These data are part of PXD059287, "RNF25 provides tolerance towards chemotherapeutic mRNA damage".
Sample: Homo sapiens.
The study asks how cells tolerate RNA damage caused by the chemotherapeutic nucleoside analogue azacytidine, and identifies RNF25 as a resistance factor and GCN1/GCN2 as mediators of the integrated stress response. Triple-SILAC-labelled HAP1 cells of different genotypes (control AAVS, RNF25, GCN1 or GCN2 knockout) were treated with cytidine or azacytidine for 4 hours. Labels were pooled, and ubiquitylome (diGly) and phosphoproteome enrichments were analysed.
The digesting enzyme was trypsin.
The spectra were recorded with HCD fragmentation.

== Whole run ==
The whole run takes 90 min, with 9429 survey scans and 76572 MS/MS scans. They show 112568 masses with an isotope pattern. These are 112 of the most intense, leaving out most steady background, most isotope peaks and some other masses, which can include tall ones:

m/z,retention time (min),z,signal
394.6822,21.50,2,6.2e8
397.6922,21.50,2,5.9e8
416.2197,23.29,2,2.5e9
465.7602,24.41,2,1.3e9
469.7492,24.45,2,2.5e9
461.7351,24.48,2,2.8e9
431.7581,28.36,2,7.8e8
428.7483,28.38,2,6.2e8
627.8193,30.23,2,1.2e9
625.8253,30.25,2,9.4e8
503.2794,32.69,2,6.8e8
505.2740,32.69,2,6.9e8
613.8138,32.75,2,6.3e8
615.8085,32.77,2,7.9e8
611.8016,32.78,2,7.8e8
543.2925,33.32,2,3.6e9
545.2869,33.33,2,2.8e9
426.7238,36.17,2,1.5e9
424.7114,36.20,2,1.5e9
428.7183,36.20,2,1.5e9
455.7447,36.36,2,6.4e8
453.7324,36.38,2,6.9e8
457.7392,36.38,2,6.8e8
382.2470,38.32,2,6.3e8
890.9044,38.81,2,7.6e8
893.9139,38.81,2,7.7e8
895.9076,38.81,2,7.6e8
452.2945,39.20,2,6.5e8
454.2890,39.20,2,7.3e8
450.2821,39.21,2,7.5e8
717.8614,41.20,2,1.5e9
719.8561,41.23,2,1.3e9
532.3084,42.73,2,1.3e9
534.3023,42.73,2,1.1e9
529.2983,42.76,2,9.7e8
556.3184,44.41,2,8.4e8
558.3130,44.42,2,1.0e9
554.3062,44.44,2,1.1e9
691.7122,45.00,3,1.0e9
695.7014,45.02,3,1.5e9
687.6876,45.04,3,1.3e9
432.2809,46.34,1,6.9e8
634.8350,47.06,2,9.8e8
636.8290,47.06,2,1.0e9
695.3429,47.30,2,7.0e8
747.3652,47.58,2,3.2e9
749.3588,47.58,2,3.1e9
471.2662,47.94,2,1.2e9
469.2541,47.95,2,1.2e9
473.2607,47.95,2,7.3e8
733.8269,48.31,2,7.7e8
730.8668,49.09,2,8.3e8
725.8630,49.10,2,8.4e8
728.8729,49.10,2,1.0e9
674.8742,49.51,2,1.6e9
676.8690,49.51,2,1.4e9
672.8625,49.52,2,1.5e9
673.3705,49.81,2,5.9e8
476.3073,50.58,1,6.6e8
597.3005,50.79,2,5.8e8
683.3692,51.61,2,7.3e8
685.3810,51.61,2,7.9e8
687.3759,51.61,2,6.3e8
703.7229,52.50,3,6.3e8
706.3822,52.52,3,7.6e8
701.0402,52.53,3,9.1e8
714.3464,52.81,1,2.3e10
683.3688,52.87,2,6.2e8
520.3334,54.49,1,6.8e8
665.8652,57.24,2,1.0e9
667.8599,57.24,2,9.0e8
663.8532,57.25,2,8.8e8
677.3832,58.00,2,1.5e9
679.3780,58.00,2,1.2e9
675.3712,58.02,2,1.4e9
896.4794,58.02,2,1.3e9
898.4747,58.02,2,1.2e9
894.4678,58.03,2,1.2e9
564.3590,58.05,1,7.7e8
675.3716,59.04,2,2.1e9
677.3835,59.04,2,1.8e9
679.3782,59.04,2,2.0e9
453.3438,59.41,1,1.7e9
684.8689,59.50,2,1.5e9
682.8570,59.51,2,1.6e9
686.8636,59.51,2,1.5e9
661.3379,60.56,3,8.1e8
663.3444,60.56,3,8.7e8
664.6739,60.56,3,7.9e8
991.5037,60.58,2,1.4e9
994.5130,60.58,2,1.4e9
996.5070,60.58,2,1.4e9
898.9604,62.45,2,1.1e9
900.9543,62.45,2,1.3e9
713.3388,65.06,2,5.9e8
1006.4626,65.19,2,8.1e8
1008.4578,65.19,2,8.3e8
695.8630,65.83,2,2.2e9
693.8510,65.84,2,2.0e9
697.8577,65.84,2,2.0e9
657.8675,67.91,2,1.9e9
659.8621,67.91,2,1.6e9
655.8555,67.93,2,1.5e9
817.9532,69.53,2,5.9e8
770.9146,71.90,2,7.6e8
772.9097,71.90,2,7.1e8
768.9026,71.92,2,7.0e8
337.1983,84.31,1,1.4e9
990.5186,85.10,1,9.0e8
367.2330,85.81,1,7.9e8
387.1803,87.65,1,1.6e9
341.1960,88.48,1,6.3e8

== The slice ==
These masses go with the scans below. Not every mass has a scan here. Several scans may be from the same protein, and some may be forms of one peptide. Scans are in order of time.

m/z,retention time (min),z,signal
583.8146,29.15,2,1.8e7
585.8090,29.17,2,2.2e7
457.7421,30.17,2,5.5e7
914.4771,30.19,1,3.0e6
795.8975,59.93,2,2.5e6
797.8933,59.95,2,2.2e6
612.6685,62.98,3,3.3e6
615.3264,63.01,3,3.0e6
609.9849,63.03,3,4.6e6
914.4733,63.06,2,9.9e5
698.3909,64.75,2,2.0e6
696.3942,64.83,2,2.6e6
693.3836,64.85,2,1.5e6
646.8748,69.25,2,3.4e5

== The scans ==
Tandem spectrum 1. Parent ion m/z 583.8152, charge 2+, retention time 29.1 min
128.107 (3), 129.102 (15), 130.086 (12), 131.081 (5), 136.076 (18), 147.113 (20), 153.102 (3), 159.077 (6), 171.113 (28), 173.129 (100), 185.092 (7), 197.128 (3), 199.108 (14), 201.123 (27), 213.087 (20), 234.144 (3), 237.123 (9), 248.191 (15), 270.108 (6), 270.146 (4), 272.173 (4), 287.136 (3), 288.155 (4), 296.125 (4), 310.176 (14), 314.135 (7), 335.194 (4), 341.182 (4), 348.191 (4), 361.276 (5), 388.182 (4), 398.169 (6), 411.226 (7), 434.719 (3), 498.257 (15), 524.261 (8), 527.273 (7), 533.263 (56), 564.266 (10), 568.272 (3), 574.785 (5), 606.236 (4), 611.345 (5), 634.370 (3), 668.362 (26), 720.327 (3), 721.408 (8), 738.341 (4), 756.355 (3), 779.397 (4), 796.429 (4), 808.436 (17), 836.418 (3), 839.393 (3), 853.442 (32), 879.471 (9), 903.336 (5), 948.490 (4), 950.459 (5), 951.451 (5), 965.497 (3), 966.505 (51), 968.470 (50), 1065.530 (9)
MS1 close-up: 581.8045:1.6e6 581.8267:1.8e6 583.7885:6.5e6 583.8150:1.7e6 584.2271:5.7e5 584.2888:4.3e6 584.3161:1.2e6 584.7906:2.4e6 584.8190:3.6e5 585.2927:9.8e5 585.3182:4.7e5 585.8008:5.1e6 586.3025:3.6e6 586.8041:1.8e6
Best hit: TVSASSTGDLPK(+4)
Estimated confidence: high
Competing matches: none close
Fragment matches:
128.107 3 none
129.102 15 none
130.086 12 none
131.081 5 int SA-CO
136.076 18 none
147.113 20 none
153.102 3 none
159.077 6 int SA
171.113 28 none
173.129 100 a2
185.092 7 none
197.128 3 none
199.108 14 none
201.123 27 b2
213.087 20 none
234.144 3 none
237.123 9 none
248.191 15 y2
270.108 6 none
270.146 4 b3-H2O
272.173 4 none
287.136 3 none
288.155 4 b3
296.125 4 none
310.176 14 none
314.135 7 none
335.194 4 none
341.182 4 b4-H2O
348.191 4 none
361.276 5 y3
388.182 4 none
398.169 6 none
411.226 7 none
434.719 3 none
498.257 15 none
524.261 8 none
527.273 7 none
533.263 56 b6
564.266 10 none
568.272 3 none
574.785 5 none
606.236 4 none
611.345 5 none
634.370 3 y6
668.362 26 none
720.327 3 none
721.408 8 y7
738.341 4 none
756.355 3 none
779.397 4 none
796.429 4 none
808.436 17 y8
836.418 3 none
839.393 3 none
853.442 32 none
879.471 9 y9
903.336 5 none
948.490 4 y10-H2O
950.459 5 none
951.451 5 none
965.497 3 none
966.505 51 y10
968.470 50 none
1065.530 9 none

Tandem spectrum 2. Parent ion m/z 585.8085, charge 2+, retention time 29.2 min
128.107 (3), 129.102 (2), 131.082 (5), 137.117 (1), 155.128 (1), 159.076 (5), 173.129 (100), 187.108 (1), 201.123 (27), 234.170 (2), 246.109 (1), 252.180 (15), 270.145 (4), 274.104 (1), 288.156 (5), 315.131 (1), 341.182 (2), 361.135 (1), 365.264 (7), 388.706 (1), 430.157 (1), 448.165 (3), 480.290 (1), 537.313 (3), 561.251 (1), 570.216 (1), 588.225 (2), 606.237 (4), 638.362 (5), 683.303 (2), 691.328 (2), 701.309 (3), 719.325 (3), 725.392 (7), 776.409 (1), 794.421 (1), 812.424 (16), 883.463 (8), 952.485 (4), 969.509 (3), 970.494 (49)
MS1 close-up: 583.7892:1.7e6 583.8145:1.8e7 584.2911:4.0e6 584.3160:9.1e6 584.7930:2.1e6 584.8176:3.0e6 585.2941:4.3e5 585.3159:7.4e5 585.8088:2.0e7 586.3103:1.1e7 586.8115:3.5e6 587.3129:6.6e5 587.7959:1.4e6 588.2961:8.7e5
Compared with scan 1, this peptide measures about 3.99 Da heavier. The peaks in common include that scan's b2 and b3. Moved by the same mass: that scan's y2 to 252.180, y3 to 365.264, y6 to 638.362, y7 to 725.392, y8 to 812.424.
Best hit: TVSASSTGDLPK(+8)
Estimated confidence: high
Competing matches: none close
Fragment matches:
128.107 3 none
129.102 2 none
131.082 5 int SA-CO
137.117 1 y1-H2O
155.128 1 y1
159.076 5 int SA
173.129 100 a2
187.108 1 int VS
201.123 27 b2
234.170 2 y2-H2O
246.109 1 int SAS
252.180 15 y2
270.145 4 b3-H2O
274.104 1 int TGD
288.156 5 b3
315.131 1 none
341.182 2 b4-H2O
361.135 1 int STGD
365.264 7 y3
388.706 1 none
430.157 1 none
448.165 3 none
480.290 1 y4
537.313 3 y5
561.251 1 none
570.216 1 none
588.225 2 none
606.237 4 none
638.362 5 y6
683.303 2 none
691.328 2 b8
701.309 3 none
719.325 3 none
725.392 7 y7
776.409 1 none
794.421 1 y8-H2O
812.424 16 y8
883.463 8 y9
952.485 4 y10-H2O
969.509 3 none
970.494 49 y10

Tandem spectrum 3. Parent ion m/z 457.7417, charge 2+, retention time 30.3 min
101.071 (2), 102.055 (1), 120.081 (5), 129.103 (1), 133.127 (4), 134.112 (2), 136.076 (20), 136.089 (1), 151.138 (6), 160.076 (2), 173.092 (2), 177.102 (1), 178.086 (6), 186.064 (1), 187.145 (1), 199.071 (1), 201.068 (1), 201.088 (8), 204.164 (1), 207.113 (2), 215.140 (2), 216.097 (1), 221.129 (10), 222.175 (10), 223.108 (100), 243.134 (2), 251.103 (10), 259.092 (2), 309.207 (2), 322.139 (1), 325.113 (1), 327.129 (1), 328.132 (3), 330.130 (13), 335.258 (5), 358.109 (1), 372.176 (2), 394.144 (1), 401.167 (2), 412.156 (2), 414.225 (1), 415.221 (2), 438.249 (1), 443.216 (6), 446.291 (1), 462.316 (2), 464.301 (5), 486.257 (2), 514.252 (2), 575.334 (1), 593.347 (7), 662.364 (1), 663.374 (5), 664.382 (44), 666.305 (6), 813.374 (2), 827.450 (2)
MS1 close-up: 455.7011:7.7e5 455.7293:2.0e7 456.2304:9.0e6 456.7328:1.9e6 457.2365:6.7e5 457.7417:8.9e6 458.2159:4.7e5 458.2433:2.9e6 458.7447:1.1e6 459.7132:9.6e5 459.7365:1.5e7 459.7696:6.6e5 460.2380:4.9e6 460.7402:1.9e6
Best hit: SYAEELAK(+4)
Estimated confidence: high
Competing matches: none close
Fragment matches:
101.071 2 none
102.055 1 imm(E)
120.081 5 none
129.103 1 none
133.127 4 y1-H2O
134.112 2 y1-NH3
136.076 20 imm(Y)
136.089 1 none
151.138 6 y1
160.076 2 none
173.092 2 int AE-CO
177.102 1 none
178.086 6 none
186.064 1 none
187.145 1 none
199.071 1 none
201.068 1 none
201.088 8 int AE
204.164 1 y2-H2O
207.113 2 none
215.140 2 int EL-CO
216.097 1 none
221.129 10 none
222.175 10 y2
223.108 100 a2
243.134 2 int EL
251.103 10 b2
259.092 2 int EE
309.207 2 none
322.139 1 b3
325.113 1 none
327.129 1 none
328.132 3 none
330.130 13 int AEE
335.258 5 y3
358.109 1 none
372.176 2 int EEL
394.144 1 none
401.167 2 none
412.156 2 none
414.225 1 y7²⁺
415.221 2 none
438.249 1 none
443.216 6 int AEEL
446.291 1 y4-H2O
462.316 2 none
464.301 5 y4
486.257 2 none
514.252 2 none
575.334 1 y5-H2O
593.347 7 y5
662.364 1 none
663.374 5 none
664.382 44 y6
666.305 6 none
813.374 2 none
827.450 2 y7

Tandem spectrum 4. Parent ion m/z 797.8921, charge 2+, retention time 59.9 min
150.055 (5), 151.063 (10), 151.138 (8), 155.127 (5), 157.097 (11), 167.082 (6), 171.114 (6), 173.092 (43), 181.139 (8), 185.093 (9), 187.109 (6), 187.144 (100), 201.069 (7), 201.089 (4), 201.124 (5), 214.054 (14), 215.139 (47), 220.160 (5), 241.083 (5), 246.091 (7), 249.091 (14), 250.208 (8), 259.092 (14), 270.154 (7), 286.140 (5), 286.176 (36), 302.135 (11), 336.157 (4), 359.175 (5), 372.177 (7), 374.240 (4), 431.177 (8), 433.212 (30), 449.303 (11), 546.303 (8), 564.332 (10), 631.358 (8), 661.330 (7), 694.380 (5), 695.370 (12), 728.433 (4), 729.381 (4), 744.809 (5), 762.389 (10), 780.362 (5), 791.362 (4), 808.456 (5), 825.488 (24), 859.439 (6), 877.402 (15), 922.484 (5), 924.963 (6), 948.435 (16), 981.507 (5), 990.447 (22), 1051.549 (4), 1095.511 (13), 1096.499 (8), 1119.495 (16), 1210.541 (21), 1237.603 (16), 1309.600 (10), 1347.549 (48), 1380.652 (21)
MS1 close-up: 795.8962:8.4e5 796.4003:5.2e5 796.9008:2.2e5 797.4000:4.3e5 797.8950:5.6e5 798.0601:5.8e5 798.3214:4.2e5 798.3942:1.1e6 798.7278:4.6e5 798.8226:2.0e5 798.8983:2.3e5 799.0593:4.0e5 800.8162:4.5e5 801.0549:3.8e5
Best hit: TIAVDFASEDIYDK(+8)
Estimated confidence: high
Competing matches: none close
Fragment matches:
150.055 5 none
151.063 10 none
151.138 8 none
155.127 5 y1
157.097 11 none
167.082 6 none
171.114 6 int AV
173.092 43 none
181.139 8 none
185.093 9 none
187.109 6 none
187.144 100 a2
201.069 7 none
201.089 4 none
201.124 5 none
214.054 14 none
215.139 47 b2
220.160 5 none
241.083 5 none
246.091 7 none
249.091 14 none
250.208 8 none
259.092 14 none
270.154 7 y2
286.140 5 int AVD
286.176 36 b3
302.135 11 none
336.157 4 none
359.175 5 none
372.177 7 none
374.240 4 none
431.177 8 none
433.212 30 y3
449.303 11 none
546.303 8 y4
564.332 10 none
631.358 8 none
661.330 7 y5
694.380 5 none
695.370 12 none
728.433 4 none
729.381 4 none
744.809 5 none
762.389 10 none
780.362 5 none
791.362 4 none
808.456 5 none
825.488 24 none
859.439 6 none
877.402 15 y7
922.484 5 none
924.963 6 none
948.435 16 y8
981.507 5 none
990.447 22 none
1051.549 4 none
1095.511 13 y9
1096.499 8 none
1119.495 16 none
1210.541 21 y10
1237.603 16 none
1309.600 10 y11
1347.549 48 none
1380.652 21 y12

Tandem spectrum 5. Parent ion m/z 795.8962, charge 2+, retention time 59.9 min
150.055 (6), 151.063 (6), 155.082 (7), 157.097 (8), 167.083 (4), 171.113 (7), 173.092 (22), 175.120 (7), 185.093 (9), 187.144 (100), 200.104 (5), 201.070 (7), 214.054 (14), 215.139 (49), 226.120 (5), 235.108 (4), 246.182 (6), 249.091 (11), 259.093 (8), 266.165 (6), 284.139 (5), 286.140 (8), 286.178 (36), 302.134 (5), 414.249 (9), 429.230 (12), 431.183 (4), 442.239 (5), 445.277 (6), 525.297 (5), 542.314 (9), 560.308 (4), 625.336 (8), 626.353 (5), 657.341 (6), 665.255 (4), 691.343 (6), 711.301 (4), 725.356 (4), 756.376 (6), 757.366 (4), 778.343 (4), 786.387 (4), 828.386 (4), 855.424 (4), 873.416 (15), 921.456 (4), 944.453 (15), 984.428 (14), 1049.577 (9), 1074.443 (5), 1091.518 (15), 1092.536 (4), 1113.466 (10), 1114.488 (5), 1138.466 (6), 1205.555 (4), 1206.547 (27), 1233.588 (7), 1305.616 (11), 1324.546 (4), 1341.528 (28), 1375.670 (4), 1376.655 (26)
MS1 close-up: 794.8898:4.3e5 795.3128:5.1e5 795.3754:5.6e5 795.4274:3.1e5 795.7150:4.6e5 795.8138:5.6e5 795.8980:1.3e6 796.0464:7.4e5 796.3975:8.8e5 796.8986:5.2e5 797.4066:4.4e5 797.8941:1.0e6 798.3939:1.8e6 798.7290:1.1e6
Relative to scan 4, this peptide measures about 3.99 Da lighter. Recurring here: that scan's b2 and b3. Shifted by that mass: that scan's y2 to 266.165, y3 to 429.230, y4 to 542.314, y5 to 657.341, y7 to 873.416.
Best hit: TIAVDFASEDIYDK(+4)
Estimated confidence: high
Competing matches: none close
Fragment matches:
150.055 6 none
151.063 6 none
155.082 7 none
157.097 8 none
167.083 4 none
171.113 7 int AV
173.092 22 none
175.120 7 none
185.093 9 none
187.144 100 a2
200.104 5 none
201.070 7 none
214.054 14 none
215.139 49 b2
226.120 5 none
235.108 4 none
246.182 6 none
249.091 11 none
259.093 8 none
266.165 6 y2
284.139 5 none
286.140 8 int AVD
286.178 36 b3
302.134 5 none
414.249 9 none
429.230 12 y3
431.183 4 none
442.239 5 none
445.277 6 none
525.297 5 none
542.314 9 y4
560.308 4 none
625.336 8 none
626.353 5 none
657.341 6 y5
665.255 4 none
691.343 6 none
711.301 4 none
725.356 4 none
756.376 6 none
757.366 4 none
778.343 4 none
786.387 4 y6
828.386 4 none
855.424 4 none
873.416 15 y7
921.456 4 none
944.453 15 y8
984.428 14 none
1049.577 9 none
1074.443 5 none
1091.518 15 y9
1092.536 4 none
1113.466 10 none
1114.488 5 none
1138.466 6 none
1205.555 4 none
1206.547 27 y10
1233.588 7 none
1305.616 11 y11
1324.546 4 none
1341.528 28 none
1375.670 4 none
1376.655 26 y12

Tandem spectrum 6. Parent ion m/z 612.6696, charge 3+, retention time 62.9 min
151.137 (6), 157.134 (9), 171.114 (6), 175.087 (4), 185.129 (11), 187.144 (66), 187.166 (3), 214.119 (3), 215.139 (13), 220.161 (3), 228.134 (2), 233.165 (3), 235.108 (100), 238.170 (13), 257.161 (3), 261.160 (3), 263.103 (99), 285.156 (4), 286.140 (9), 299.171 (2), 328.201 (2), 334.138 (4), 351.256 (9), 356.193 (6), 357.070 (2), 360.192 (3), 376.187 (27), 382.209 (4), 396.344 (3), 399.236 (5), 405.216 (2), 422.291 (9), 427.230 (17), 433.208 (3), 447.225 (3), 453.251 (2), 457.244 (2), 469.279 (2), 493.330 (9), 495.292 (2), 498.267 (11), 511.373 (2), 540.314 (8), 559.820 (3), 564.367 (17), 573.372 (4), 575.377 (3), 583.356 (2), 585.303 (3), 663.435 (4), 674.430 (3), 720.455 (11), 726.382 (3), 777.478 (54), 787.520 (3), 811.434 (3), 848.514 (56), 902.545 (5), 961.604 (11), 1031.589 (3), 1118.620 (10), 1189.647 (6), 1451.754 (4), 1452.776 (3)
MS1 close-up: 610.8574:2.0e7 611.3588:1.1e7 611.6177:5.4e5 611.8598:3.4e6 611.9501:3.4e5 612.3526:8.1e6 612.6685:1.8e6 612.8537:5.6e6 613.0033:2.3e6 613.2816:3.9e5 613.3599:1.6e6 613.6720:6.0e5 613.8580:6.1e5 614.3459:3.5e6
Against scan 5, the neutral mass is about 245.21 Da heavier. Recurring here: that scan's b2. Shifted by that mass: scan 5's y2 to 511.373 (y4 here), y3 to 674.430 (y5 here), y4 to 787.520 (y6 here), y5 to 902.545 (y7 here), y6 to 1031.589 (y8 here).
Best hit: TIAVDFASEDIYDK(+4)IK(+4)
Estimated confidence: high
Competing matches: none close
Fragment matches:
151.137 6 y1
157.134 9 none
171.114 6 none
175.087 4 none
185.129 11 none
187.144 66 a2
187.166 3 none
214.119 3 none
215.139 13 b2
220.161 3 none
228.134 2 none
233.165 3 none
235.108 100 none
238.170 13 none
257.161 3 none
261.160 3 none
263.103 99 none
285.156 4 none
286.140 9 none
299.171 2 none
328.201 2 none
334.138 4 none
351.256 9 none
356.193 6 none
357.070 2 none
360.192 3 none
376.187 27 none
382.209 4 none
396.344 3 y3
399.236 5 none
405.216 2 none
422.291 9 none
427.230 17 none
433.208 3 none
447.225 3 none
453.251 2 none
457.244 2 none
469.279 2 none
493.330 9 none
495.292 2 none
498.267 11 none
511.373 2 y4
540.314 8 none
559.820 3 y9²⁺
564.367 17 none
573.372 4 none
575.377 3 none
583.356 2 none
585.303 3 none
663.435 4 none
674.430 3 y5
720.455 11 none
726.382 3 y12²⁺
777.478 54 none
787.520 3 y6
811.434 3 y14²⁺
848.514 56 none
902.545 5 y7
961.604 11 none
1031.589 3 y8
1118.620 10 y9
1189.647 6 y10
1451.754 4 y12
1452.776 3 none

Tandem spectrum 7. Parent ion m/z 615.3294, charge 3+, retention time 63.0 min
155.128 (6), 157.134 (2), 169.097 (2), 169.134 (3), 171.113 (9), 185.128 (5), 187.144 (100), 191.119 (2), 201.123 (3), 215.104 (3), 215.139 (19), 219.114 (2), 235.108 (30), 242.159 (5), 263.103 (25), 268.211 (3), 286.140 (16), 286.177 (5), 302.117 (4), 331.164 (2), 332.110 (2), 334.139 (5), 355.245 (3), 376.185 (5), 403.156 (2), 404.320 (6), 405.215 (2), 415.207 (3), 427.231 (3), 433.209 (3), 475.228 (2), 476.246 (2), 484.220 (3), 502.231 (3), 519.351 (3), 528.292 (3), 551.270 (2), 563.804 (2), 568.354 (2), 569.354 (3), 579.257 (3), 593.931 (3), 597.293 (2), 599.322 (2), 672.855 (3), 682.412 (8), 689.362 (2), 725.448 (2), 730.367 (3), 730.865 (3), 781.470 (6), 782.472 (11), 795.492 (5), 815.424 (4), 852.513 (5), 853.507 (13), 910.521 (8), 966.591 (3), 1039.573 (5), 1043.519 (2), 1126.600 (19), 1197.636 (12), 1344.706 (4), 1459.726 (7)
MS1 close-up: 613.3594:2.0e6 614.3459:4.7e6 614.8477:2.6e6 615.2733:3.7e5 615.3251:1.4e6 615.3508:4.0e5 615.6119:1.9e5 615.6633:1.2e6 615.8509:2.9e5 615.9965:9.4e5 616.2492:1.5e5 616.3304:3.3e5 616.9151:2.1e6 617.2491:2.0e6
Against scan 4, this peptide measures about 249.20 Da heavier. The peaks in common include that scan's b2, b3 and y1. Moved by the same mass: that scan's y2 to 519.351 (y4 here), y3 to 682.412 (y5 here), y4 to 795.492 (y6 here), y5 to 910.521 (y7 here), y7 to 1126.600 (y9 here).
Best hit: TIAVDFASEDIYDK(+8)IK(+8)
Estimated confidence: high
Competing matches: none close
Fragment matches:
155.128 6 y1
157.134 2 int IA-CO
169.097 2 none
169.134 3 none
171.113 9 int AV
185.128 5 int IA
187.144 100 a2
191.119 2 int FA-CO
201.123 3 none
215.104 3 int VD
215.139 19 b2
219.114 2 int FA
235.108 30 int DF-CO
242.159 5 none
263.103 25 int DF
268.211 3 y2
286.140 16 int AVD
286.177 5 b3
302.117 4 none
331.164 2 none
332.110 2 int SED
334.139 5 int DFA
355.245 3 none
376.185 5 none
403.156 2 none
404.320 6 y3
405.215 2 none
415.207 3 int YDK(+8)
427.231 3 none
433.209 3 int AVDF
475.228 2 none
476.246 2 none
484.220 3 none
502.231 3 none
519.351 3 y4
528.292 3 int IYDK(+8)
551.270 2 none
563.804 2 y9²⁺
568.354 2 none
569.354 3 none
579.257 3 none
593.931 3 none
597.293 2 none
599.322 2 y10²⁺
672.855 3 y11²⁺
682.412 8 y5
689.362 2 none
725.448 2 none
730.367 3 y12²⁺
730.865 3 y12²⁺+i
781.470 6 none
782.472 11 none
795.492 5 y6
815.424 4 y14²⁺
852.513 5 none
853.507 13 none
910.521 8 y7
966.591 3 none
1039.573 5 y8
1043.519 2 none
1126.600 19 y9
1197.636 12 y10
1344.706 4 y11
1459.726 7 y12

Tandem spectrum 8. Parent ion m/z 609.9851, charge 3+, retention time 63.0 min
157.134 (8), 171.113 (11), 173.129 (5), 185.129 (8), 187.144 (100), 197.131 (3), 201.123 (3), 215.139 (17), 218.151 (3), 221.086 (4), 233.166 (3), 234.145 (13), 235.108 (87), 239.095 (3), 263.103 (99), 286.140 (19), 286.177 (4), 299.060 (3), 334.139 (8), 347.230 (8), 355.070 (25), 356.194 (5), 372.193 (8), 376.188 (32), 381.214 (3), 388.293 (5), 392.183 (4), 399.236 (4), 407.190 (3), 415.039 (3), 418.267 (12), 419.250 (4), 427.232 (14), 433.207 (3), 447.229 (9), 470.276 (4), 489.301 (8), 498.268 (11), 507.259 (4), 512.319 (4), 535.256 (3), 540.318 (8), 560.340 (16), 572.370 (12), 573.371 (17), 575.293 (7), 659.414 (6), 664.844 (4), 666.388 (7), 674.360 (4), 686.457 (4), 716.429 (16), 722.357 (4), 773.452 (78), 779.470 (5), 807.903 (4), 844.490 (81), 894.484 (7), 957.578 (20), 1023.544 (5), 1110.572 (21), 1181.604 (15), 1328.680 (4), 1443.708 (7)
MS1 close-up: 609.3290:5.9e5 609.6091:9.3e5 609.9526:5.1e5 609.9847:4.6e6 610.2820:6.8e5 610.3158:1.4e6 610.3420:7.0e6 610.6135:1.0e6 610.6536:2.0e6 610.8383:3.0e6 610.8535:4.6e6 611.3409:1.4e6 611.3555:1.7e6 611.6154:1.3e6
Compared with scan 6, the neutral mass is about 8.05 Da lighter. Recurring here: that scan's b2. Moved by the same mass: scan 6's y3 to 388.293, y5 to 666.388, y6 to 779.470, y8 to 1023.544, y9 to 1110.572.
Best hit: TIAVDFASEDIYDKIK
Estimated confidence: high
Competing matches: none close
Fragment matches:
157.134 8 none
171.113 11 none
173.129 5 none
185.129 8 none
187.144 100 a2
197.131 3 b2-H2O
201.123 3 none
215.139 17 b2
218.151 3 none
221.086 4 none
233.166 3 none
234.145 13 none
235.108 87 none
239.095 3 none
263.103 99 none
286.140 19 int AVD
286.177 4 b3
299.060 3 none
334.139 8 int DFA
347.230 8 none
355.070 25 none
356.194 5 none
372.193 8 none
376.188 32 none
381.214 3 none
388.293 5 y3
392.183 4 int DIY
399.236 4 none
407.190 3 none
415.039 3 none
418.267 12 none
419.250 4 none
427.232 14 none
433.207 3 int AVDF
447.229 9 none
470.276 4 none
489.301 8 none
498.268 11 none
507.259 4 none
512.319 4 none
535.256 3 none
540.318 8 none
560.340 16 none
572.370 12 none
573.371 17 none
575.293 7 none
659.414 6 none
664.844 4 y11²⁺
666.388 7 y5
674.360 4 none
686.457 4 none
716.429 16 none
722.357 4 y12²⁺
773.452 78 none
779.470 5 y6
807.903 4 none
844.490 81 none
894.484 7 none
957.578 20 none
1023.544 5 y8
1110.572 21 y9
1181.604 15 y10
1328.680 4 y11
1443.708 7 y12
Probably mixed in: DFLAGGVAAAISK/2 at m/z 610.34, with 234.145 [y2], 263.103 [b2], 347.230 [y3], 376.188 [b3], 418.267 [y4], 447.229 [b4], 560.340 [y6], 659.414 [y7], 716.429 [y8], 773.452 [y9], 844.490 [y10], 957.578 [y11]

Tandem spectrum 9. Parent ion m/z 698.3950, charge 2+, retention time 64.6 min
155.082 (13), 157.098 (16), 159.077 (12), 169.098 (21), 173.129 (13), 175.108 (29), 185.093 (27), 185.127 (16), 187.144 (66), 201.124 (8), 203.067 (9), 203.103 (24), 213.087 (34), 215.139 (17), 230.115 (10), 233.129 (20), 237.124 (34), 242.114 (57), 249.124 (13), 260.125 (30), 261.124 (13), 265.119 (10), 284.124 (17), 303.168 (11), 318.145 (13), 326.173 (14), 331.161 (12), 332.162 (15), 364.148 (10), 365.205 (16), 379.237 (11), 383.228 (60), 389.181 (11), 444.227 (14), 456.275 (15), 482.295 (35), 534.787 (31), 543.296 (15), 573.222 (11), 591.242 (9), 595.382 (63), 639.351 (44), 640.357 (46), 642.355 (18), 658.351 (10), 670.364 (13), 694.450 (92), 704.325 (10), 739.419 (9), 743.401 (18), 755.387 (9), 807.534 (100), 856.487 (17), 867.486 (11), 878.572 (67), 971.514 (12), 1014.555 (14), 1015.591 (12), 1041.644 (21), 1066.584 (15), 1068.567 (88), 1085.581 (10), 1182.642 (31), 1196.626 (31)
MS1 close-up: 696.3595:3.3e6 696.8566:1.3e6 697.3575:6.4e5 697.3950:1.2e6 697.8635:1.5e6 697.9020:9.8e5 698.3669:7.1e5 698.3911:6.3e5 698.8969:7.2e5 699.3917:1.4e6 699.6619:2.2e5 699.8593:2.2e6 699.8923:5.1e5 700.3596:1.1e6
Best hit: TLPAFQVPYPPR(+10)
Estimated confidence: fairly high
Competing matches: none close
Fragment matches:
155.082 13 none
157.098 16 none
159.077 12 none
169.098 21 none
173.129 13 none
175.108 29 none
185.093 27 none
185.127 16 y1
187.144 66 a2
201.124 8 none
203.067 9 none
203.103 24 none
213.087 34 none
215.139 17 b2
230.115 10 none
233.129 20 none
237.124 34 none
242.114 57 none
249.124 13 none
260.125 30 none
261.124 13 none
265.119 10 none
284.124 17 none
303.168 11 none
318.145 13 none
326.173 14 none
331.161 12 none
332.162 15 none
364.148 10 none
365.205 16 none
379.237 11 y3
383.228 60 b4
389.181 11 none
444.227 14 none
456.275 15 none
482.295 35 none
534.787 31 none
543.296 15 none
573.222 11 none
591.242 9 none
595.382 63 none
639.351 44 y5
640.357 46 b6-H2O
642.355 18 none
658.351 10 b6
670.364 13 none
694.450 92 none
704.325 10 none
739.419 9 b7-H2O
743.401 18 none
755.387 9 none
807.534 100 none
856.487 17 none
867.486 11 none
878.572 67 none
971.514 12 none
1014.555 14 none
1015.591 12 none
1041.644 21 none
1066.584 15 none
1068.567 88 none
1085.581 10 none
1182.642 31 none
1196.626 31 none

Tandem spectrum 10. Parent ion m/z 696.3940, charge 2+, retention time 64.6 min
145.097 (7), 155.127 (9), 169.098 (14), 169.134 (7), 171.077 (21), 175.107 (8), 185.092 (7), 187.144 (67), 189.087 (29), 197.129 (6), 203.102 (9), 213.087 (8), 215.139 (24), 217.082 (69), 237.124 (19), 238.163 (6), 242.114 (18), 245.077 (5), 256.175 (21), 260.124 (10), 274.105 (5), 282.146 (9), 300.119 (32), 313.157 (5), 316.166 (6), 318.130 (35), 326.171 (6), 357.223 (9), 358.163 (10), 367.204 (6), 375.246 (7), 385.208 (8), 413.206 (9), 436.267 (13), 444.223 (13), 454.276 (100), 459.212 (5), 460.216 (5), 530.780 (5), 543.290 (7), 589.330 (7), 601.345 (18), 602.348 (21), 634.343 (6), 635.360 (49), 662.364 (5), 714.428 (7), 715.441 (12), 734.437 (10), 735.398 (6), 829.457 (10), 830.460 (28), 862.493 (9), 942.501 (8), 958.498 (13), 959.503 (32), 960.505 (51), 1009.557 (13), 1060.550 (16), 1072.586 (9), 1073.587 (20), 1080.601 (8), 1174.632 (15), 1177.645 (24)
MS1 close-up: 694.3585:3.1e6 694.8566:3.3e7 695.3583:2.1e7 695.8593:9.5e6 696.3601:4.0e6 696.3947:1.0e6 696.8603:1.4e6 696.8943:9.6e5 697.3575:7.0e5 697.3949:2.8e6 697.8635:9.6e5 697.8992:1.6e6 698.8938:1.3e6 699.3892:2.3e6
Best hit: TLPAFQVPYPPR(+6)
Estimated confidence: high
Competing matches: none close
Fragment matches:
145.097 7 none
155.127 9 none
169.098 14 none
169.134 7 none
171.077 21 none
175.107 8 none
185.092 7 none
187.144 67 a2
189.087 29 none
197.129 6 b2-H2O
203.102 9 none
213.087 8 none
215.139 24 b2
217.082 69 none
237.124 19 none
238.163 6 none
242.114 18 none
245.077 5 none
256.175 21 none
260.124 10 none
274.105 5 none
282.146 9 none
300.119 32 none
313.157 5 none
316.166 6 int PAF
318.130 35 none
326.171 6 none
357.223 9 none
358.163 10 none
367.204 6 none
375.246 7 y3
385.208 8 none
413.206 9 none
436.267 13 none
444.223 13 int PAFQ
454.276 100 none
459.212 5 none
460.216 5 none
530.780 5 none
543.290 7 none
589.330 7 y10²⁺
601.345 18 none
602.348 21 none
634.343 6 none
635.360 49 y5
662.364 5 none
714.428 7 none
715.441 12 none
734.437 10 y6
735.398 6 none
829.457 10 none
830.460 28 none
862.493 9 y7
942.501 8 none
958.498 13 none
959.503 32 none
960.505 51 none
1009.557 13 y8
1060.550 16 none
1072.586 9 none
1073.587 20 none
1080.601 8 y9
1174.632 15 none
1177.645 24 y10

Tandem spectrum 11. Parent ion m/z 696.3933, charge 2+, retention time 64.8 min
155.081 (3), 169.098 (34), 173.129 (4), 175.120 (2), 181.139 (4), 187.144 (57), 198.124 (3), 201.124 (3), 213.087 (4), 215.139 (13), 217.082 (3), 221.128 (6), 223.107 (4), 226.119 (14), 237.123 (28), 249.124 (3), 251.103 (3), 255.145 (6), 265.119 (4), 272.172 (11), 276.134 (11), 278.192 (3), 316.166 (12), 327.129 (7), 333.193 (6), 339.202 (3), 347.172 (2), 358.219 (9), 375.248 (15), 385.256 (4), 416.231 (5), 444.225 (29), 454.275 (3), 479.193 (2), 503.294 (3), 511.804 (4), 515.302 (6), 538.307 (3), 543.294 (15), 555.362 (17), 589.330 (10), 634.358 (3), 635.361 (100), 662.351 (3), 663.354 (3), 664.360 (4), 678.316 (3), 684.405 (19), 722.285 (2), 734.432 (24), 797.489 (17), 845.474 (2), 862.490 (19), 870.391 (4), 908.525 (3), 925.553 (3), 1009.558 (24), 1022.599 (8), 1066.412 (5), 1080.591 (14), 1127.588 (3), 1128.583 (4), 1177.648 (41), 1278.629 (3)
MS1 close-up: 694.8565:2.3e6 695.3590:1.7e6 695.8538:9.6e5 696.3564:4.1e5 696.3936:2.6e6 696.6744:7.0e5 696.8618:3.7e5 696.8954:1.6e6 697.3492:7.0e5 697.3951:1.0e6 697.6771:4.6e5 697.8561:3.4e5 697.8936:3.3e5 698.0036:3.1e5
Same precursor as scan 10 and at about the same time. The peaks in common include scan 10's y3, y5, y6, y7, y8, y9, y10 and y10²⁺.
Best hit: TLPAFQVPYPPR(+6)
Estimated confidence: high
Competing matches: none close
Fragment matches:
155.081 3 none
169.098 34 int PA
173.129 4 none
175.120 2 none
181.139 4 y1
187.144 57 a2
198.124 3 none
201.124 3 none
213.087 4 none
215.139 13 b2
217.082 3 none
221.128 6 none
223.107 4 none
226.119 14 none
237.123 28 none
249.124 3 none
251.103 3 none
255.145 6 none
265.119 4 none
272.172 11 none
276.134 11 int FQ
278.192 3 y2
316.166 12 int PAF
327.129 7 none
333.193 6 none
339.202 3 none
347.172 2 int AFQ
358.219 9 y3-NH3
375.248 15 y3
385.256 4 none
416.231 5 none
444.225 29 int PAFQ
454.275 3 none
479.193 2 none
503.294 3 none
511.804 4 none
515.302 6 none
538.307 3 y4
543.294 15 int PAFQV
555.362 17 none
589.330 10 y10²⁺
634.358 3 none
635.361 100 y5
662.351 3 none
663.354 3 none
664.360 4 none
678.316 3 none
684.405 19 none
722.285 2 none
734.432 24 y6
797.489 17 none
845.474 2 none
862.490 19 y7
870.391 4 none
908.525 3 none
925.553 3 none
1009.558 24 y8
1022.599 8 none
1066.412 5 none
1080.591 14 y9
1127.588 3 none
1128.583 4 none
1177.648 41 y10
1278.629 3 none

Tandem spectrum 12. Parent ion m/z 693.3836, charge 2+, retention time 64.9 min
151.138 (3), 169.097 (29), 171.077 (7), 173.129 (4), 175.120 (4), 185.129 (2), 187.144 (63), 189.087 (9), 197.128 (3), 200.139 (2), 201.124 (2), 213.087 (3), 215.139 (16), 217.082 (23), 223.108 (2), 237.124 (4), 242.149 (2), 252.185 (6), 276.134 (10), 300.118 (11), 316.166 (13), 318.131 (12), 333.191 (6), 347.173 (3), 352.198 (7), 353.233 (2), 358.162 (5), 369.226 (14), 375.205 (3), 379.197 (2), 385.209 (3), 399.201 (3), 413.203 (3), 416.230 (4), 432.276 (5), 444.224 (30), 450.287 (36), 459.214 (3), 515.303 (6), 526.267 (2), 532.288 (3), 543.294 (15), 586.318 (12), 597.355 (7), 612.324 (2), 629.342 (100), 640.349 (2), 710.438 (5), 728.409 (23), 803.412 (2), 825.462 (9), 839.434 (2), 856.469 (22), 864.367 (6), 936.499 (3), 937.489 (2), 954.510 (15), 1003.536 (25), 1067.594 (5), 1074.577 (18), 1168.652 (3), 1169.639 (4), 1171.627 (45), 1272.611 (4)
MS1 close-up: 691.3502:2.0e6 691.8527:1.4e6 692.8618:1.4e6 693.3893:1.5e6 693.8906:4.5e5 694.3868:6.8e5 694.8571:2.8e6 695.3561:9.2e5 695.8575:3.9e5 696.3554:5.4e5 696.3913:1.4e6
Compared with scan 11, the neutral mass is about 6.02 Da lighter. Shared peaks include that scan's b2. Moved by the same mass: that scan's y1 to 175.120, y3 to 369.226, y4 to 532.288, y5 to 629.342, y6 to 728.409.
Best hit: TLPAFQVPYPPR
Estimated confidence: high
Competing matches: none close
Fragment matches:
151.138 3 none
169.097 29 int PA
171.077 7 none
173.129 4 none
175.120 4 y1
185.129 2 none
187.144 63 a2
189.087 9 none
197.128 3 b2-H2O
200.139 2 none
201.124 2 none
213.087 3 none
215.139 16 b2
217.082 23 none
223.108 2 none
237.124 4 none
242.149 2 none
252.185 6 none
276.134 10 int FQ
300.118 11 none
316.166 13 int PAF
318.131 12 none
333.191 6 none
347.173 3 int AFQ
352.198 7 y3-NH3
353.233 2 none
358.162 5 none
369.226 14 y3
375.205 3 int FQV
379.197 2 none
385.209 3 none
399.201 3 none
413.203 3 none
416.230 4 none
432.276 5 none
444.224 30 int PAFQ
450.287 36 none
459.214 3 none
515.303 6 none
526.267 2 none
532.288 3 y4
543.294 15 int PAFQV
586.318 12 y10²⁺
597.355 7 none
612.324 2 none
629.342 100 y5
640.349 2 b6-H2O
710.438 5 none
728.409 23 y6
803.412 2 none
825.462 9 none
839.434 2 y7-NH3
856.469 22 y7
864.367 6 none
936.499 3 none
937.489 2 none
954.510 15 none
1003.536 25 y8
1067.594 5 none
1074.577 18 y9
1168.652 3 none
1169.639 4 none
1171.627 45 y10
1272.611 4 none

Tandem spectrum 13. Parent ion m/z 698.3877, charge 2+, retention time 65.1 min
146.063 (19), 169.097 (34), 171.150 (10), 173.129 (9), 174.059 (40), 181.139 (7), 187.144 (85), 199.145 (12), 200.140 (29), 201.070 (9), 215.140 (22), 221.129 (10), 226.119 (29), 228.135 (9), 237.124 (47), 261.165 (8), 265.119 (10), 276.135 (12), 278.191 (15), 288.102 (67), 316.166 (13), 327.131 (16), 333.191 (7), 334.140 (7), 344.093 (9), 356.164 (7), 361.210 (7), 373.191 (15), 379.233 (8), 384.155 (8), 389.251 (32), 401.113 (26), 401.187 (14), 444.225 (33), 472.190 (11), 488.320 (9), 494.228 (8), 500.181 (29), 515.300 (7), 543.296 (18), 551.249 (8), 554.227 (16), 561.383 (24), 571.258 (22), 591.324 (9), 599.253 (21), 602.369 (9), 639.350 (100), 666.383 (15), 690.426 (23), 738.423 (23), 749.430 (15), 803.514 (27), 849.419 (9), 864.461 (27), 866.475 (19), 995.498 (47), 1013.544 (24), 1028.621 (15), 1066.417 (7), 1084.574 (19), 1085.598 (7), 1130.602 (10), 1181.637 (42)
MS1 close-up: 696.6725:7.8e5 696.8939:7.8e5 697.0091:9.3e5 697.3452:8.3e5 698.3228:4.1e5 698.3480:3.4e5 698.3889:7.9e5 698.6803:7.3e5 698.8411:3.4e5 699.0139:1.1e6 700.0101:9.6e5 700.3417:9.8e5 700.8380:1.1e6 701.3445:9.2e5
Same precursor as scan 9 and at about the same time. The peaks in common include scan 9's b2, y3 and y5.
Best hit: TLPAFQVPYPPR(+10)
Estimated confidence: high
Competing matches: none close
Fragment matches:
146.063 19 none
169.097 34 none
171.150 10 none
173.129 9 none
174.059 40 none
181.139 7 none
187.144 85 a2
199.145 12 none
200.140 29 none
201.070 9 none
215.140 22 b2
221.129 10 none
226.119 29 none
228.135 9 none
237.124 47 none
261.165 8 none
265.119 10 none
276.135 12 none
278.191 15 none
288.102 67 none
316.166 13 int PAF
327.131 16 none
333.191 7 none
334.140 7 none
344.093 9 none
356.164 7 none
361.210 7 none
373.191 15 none
379.233 8 y3
384.155 8 none
389.251 32 none
401.113 26 none
401.187 14 none
444.225 33 int PAFQ
472.190 11 none
488.320 9 none
494.228 8 none
500.181 29 none
515.300 7 none
543.296 18 int PAFQV
551.249 8 none
554.227 16 none
561.383 24 none
571.258 22 none
591.324 9 y10²⁺
599.253 21 none
602.369 9 none
639.350 100 y5
666.383 15 none
690.426 23 none
738.423 23 y6
749.430 15 none
803.514 27 none
849.419 9 none
864.461 27 none
866.475 19 y7
995.498 47 none
1013.544 24 y8
1028.621 15 none
1066.417 7 none
1084.574 19 y9
1085.598 7 none
1130.602 10 none
1181.637 42 y10

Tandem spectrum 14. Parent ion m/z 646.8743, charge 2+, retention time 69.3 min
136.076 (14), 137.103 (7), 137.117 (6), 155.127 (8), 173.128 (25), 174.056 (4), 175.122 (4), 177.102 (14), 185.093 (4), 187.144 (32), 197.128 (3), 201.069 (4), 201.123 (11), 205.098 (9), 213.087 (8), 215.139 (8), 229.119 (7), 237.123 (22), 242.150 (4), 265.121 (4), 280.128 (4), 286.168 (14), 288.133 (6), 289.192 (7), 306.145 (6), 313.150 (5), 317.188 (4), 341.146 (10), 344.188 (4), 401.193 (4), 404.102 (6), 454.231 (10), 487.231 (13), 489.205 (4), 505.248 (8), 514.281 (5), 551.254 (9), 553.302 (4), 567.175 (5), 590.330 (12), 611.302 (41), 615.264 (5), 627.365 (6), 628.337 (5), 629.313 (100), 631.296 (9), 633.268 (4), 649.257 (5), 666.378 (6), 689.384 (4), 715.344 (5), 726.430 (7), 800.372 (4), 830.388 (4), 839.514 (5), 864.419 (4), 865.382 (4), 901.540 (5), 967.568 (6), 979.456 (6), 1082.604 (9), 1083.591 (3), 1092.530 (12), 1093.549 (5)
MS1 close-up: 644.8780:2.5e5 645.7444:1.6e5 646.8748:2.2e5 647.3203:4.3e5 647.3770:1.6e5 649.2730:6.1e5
Best hit: IPDQLVILDMK(+8)
Estimated confidence: high
Competing matches: none close
Fragment matches:
136.076 14 none
137.103 7 none
137.117 6 y1-H2O
155.127 8 y1
173.128 25 none
174.056 4 none
175.122 4 none
177.102 14 none
185.093 4 none
187.144 32 none
197.128 3 none
201.069 4 none
201.123 11 none
205.098 9 none
213.087 8 none
215.139 8 none
229.119 7 none
237.123 22 none
242.150 4 none
265.121 4 none
280.128 4 none
286.168 14 y2
288.133 6 none
289.192 7 none
306.145 6 none
313.150 5 none
317.188 4 none
341.146 10 none
344.188 4 none
401.193 4 y3
404.102 6 none
454.231 10 b4
487.231 13 none
489.205 4 none
505.248 8 none
514.281 5 y4
551.254 9 none
553.302 4 none
567.175 5 none
590.330 12 y10²⁺
611.302 41 none
615.264 5 none
627.365 6 y5
628.337 5 none
629.313 100 none
631.296 9 none
633.268 4 none
649.257 5 none
666.378 6 b6
689.384 4 none
715.344 5 none
726.430 7 y6
800.372 4 none
830.388 4 none
839.514 5 y7
864.419 4 none
865.382 4 none
901.540 5 none
967.568 6 y8
979.456 6 none
1082.604 9 y9
1083.591 3 none
1092.530 12 none
1093.549 5 none

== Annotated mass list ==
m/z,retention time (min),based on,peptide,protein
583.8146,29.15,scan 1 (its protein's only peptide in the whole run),TVSASSTGDLPK(+4),SRPK2 (rests on one peptide)
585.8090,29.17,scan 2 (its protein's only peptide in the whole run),TVSASSTGDLPK(+8),SRPK2 (rests on one peptide)
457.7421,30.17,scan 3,SYAEELAK(+4),HSD17B12
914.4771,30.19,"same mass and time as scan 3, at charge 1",SYAEELAK(+4),HSD17B12
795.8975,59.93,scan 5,TIAVDFASEDIYDK(+4),HSD17B12
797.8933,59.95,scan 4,TIAVDFASEDIYDK(+8),HSD17B12
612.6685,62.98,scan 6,TIAVDFASEDIYDK(+4)IK(+4),HSD17B12
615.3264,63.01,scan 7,TIAVDFASEDIYDK(+8)IK(+8),HSD17B12
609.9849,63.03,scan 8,TIAVDFASEDIYDKIK,HSD17B12
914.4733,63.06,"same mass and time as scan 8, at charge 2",TIAVDFASEDIYDKIK,HSD17B12
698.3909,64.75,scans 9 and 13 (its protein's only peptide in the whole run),TLPAFQVPYPPR(+10),P3H4 (rests on one peptide)
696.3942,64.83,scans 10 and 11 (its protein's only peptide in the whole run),TLPAFQVPYPPR(+6),P3H4 (rests on one peptide)
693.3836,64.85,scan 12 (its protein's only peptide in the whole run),TLPAFQVPYPPR,P3H4 (rests on one peptide)
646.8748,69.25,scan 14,IPDQLVILDMK(+8),TMED10

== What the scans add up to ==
- Scans 3, 4, 5, 6, 7 and 8: 3 peptides of Very-long-chain 3-oxoacyl-CoA reductase (HSD17B12, Q53GQ0). These scans cover residues 65-72 and 104-119 of its 312 residues.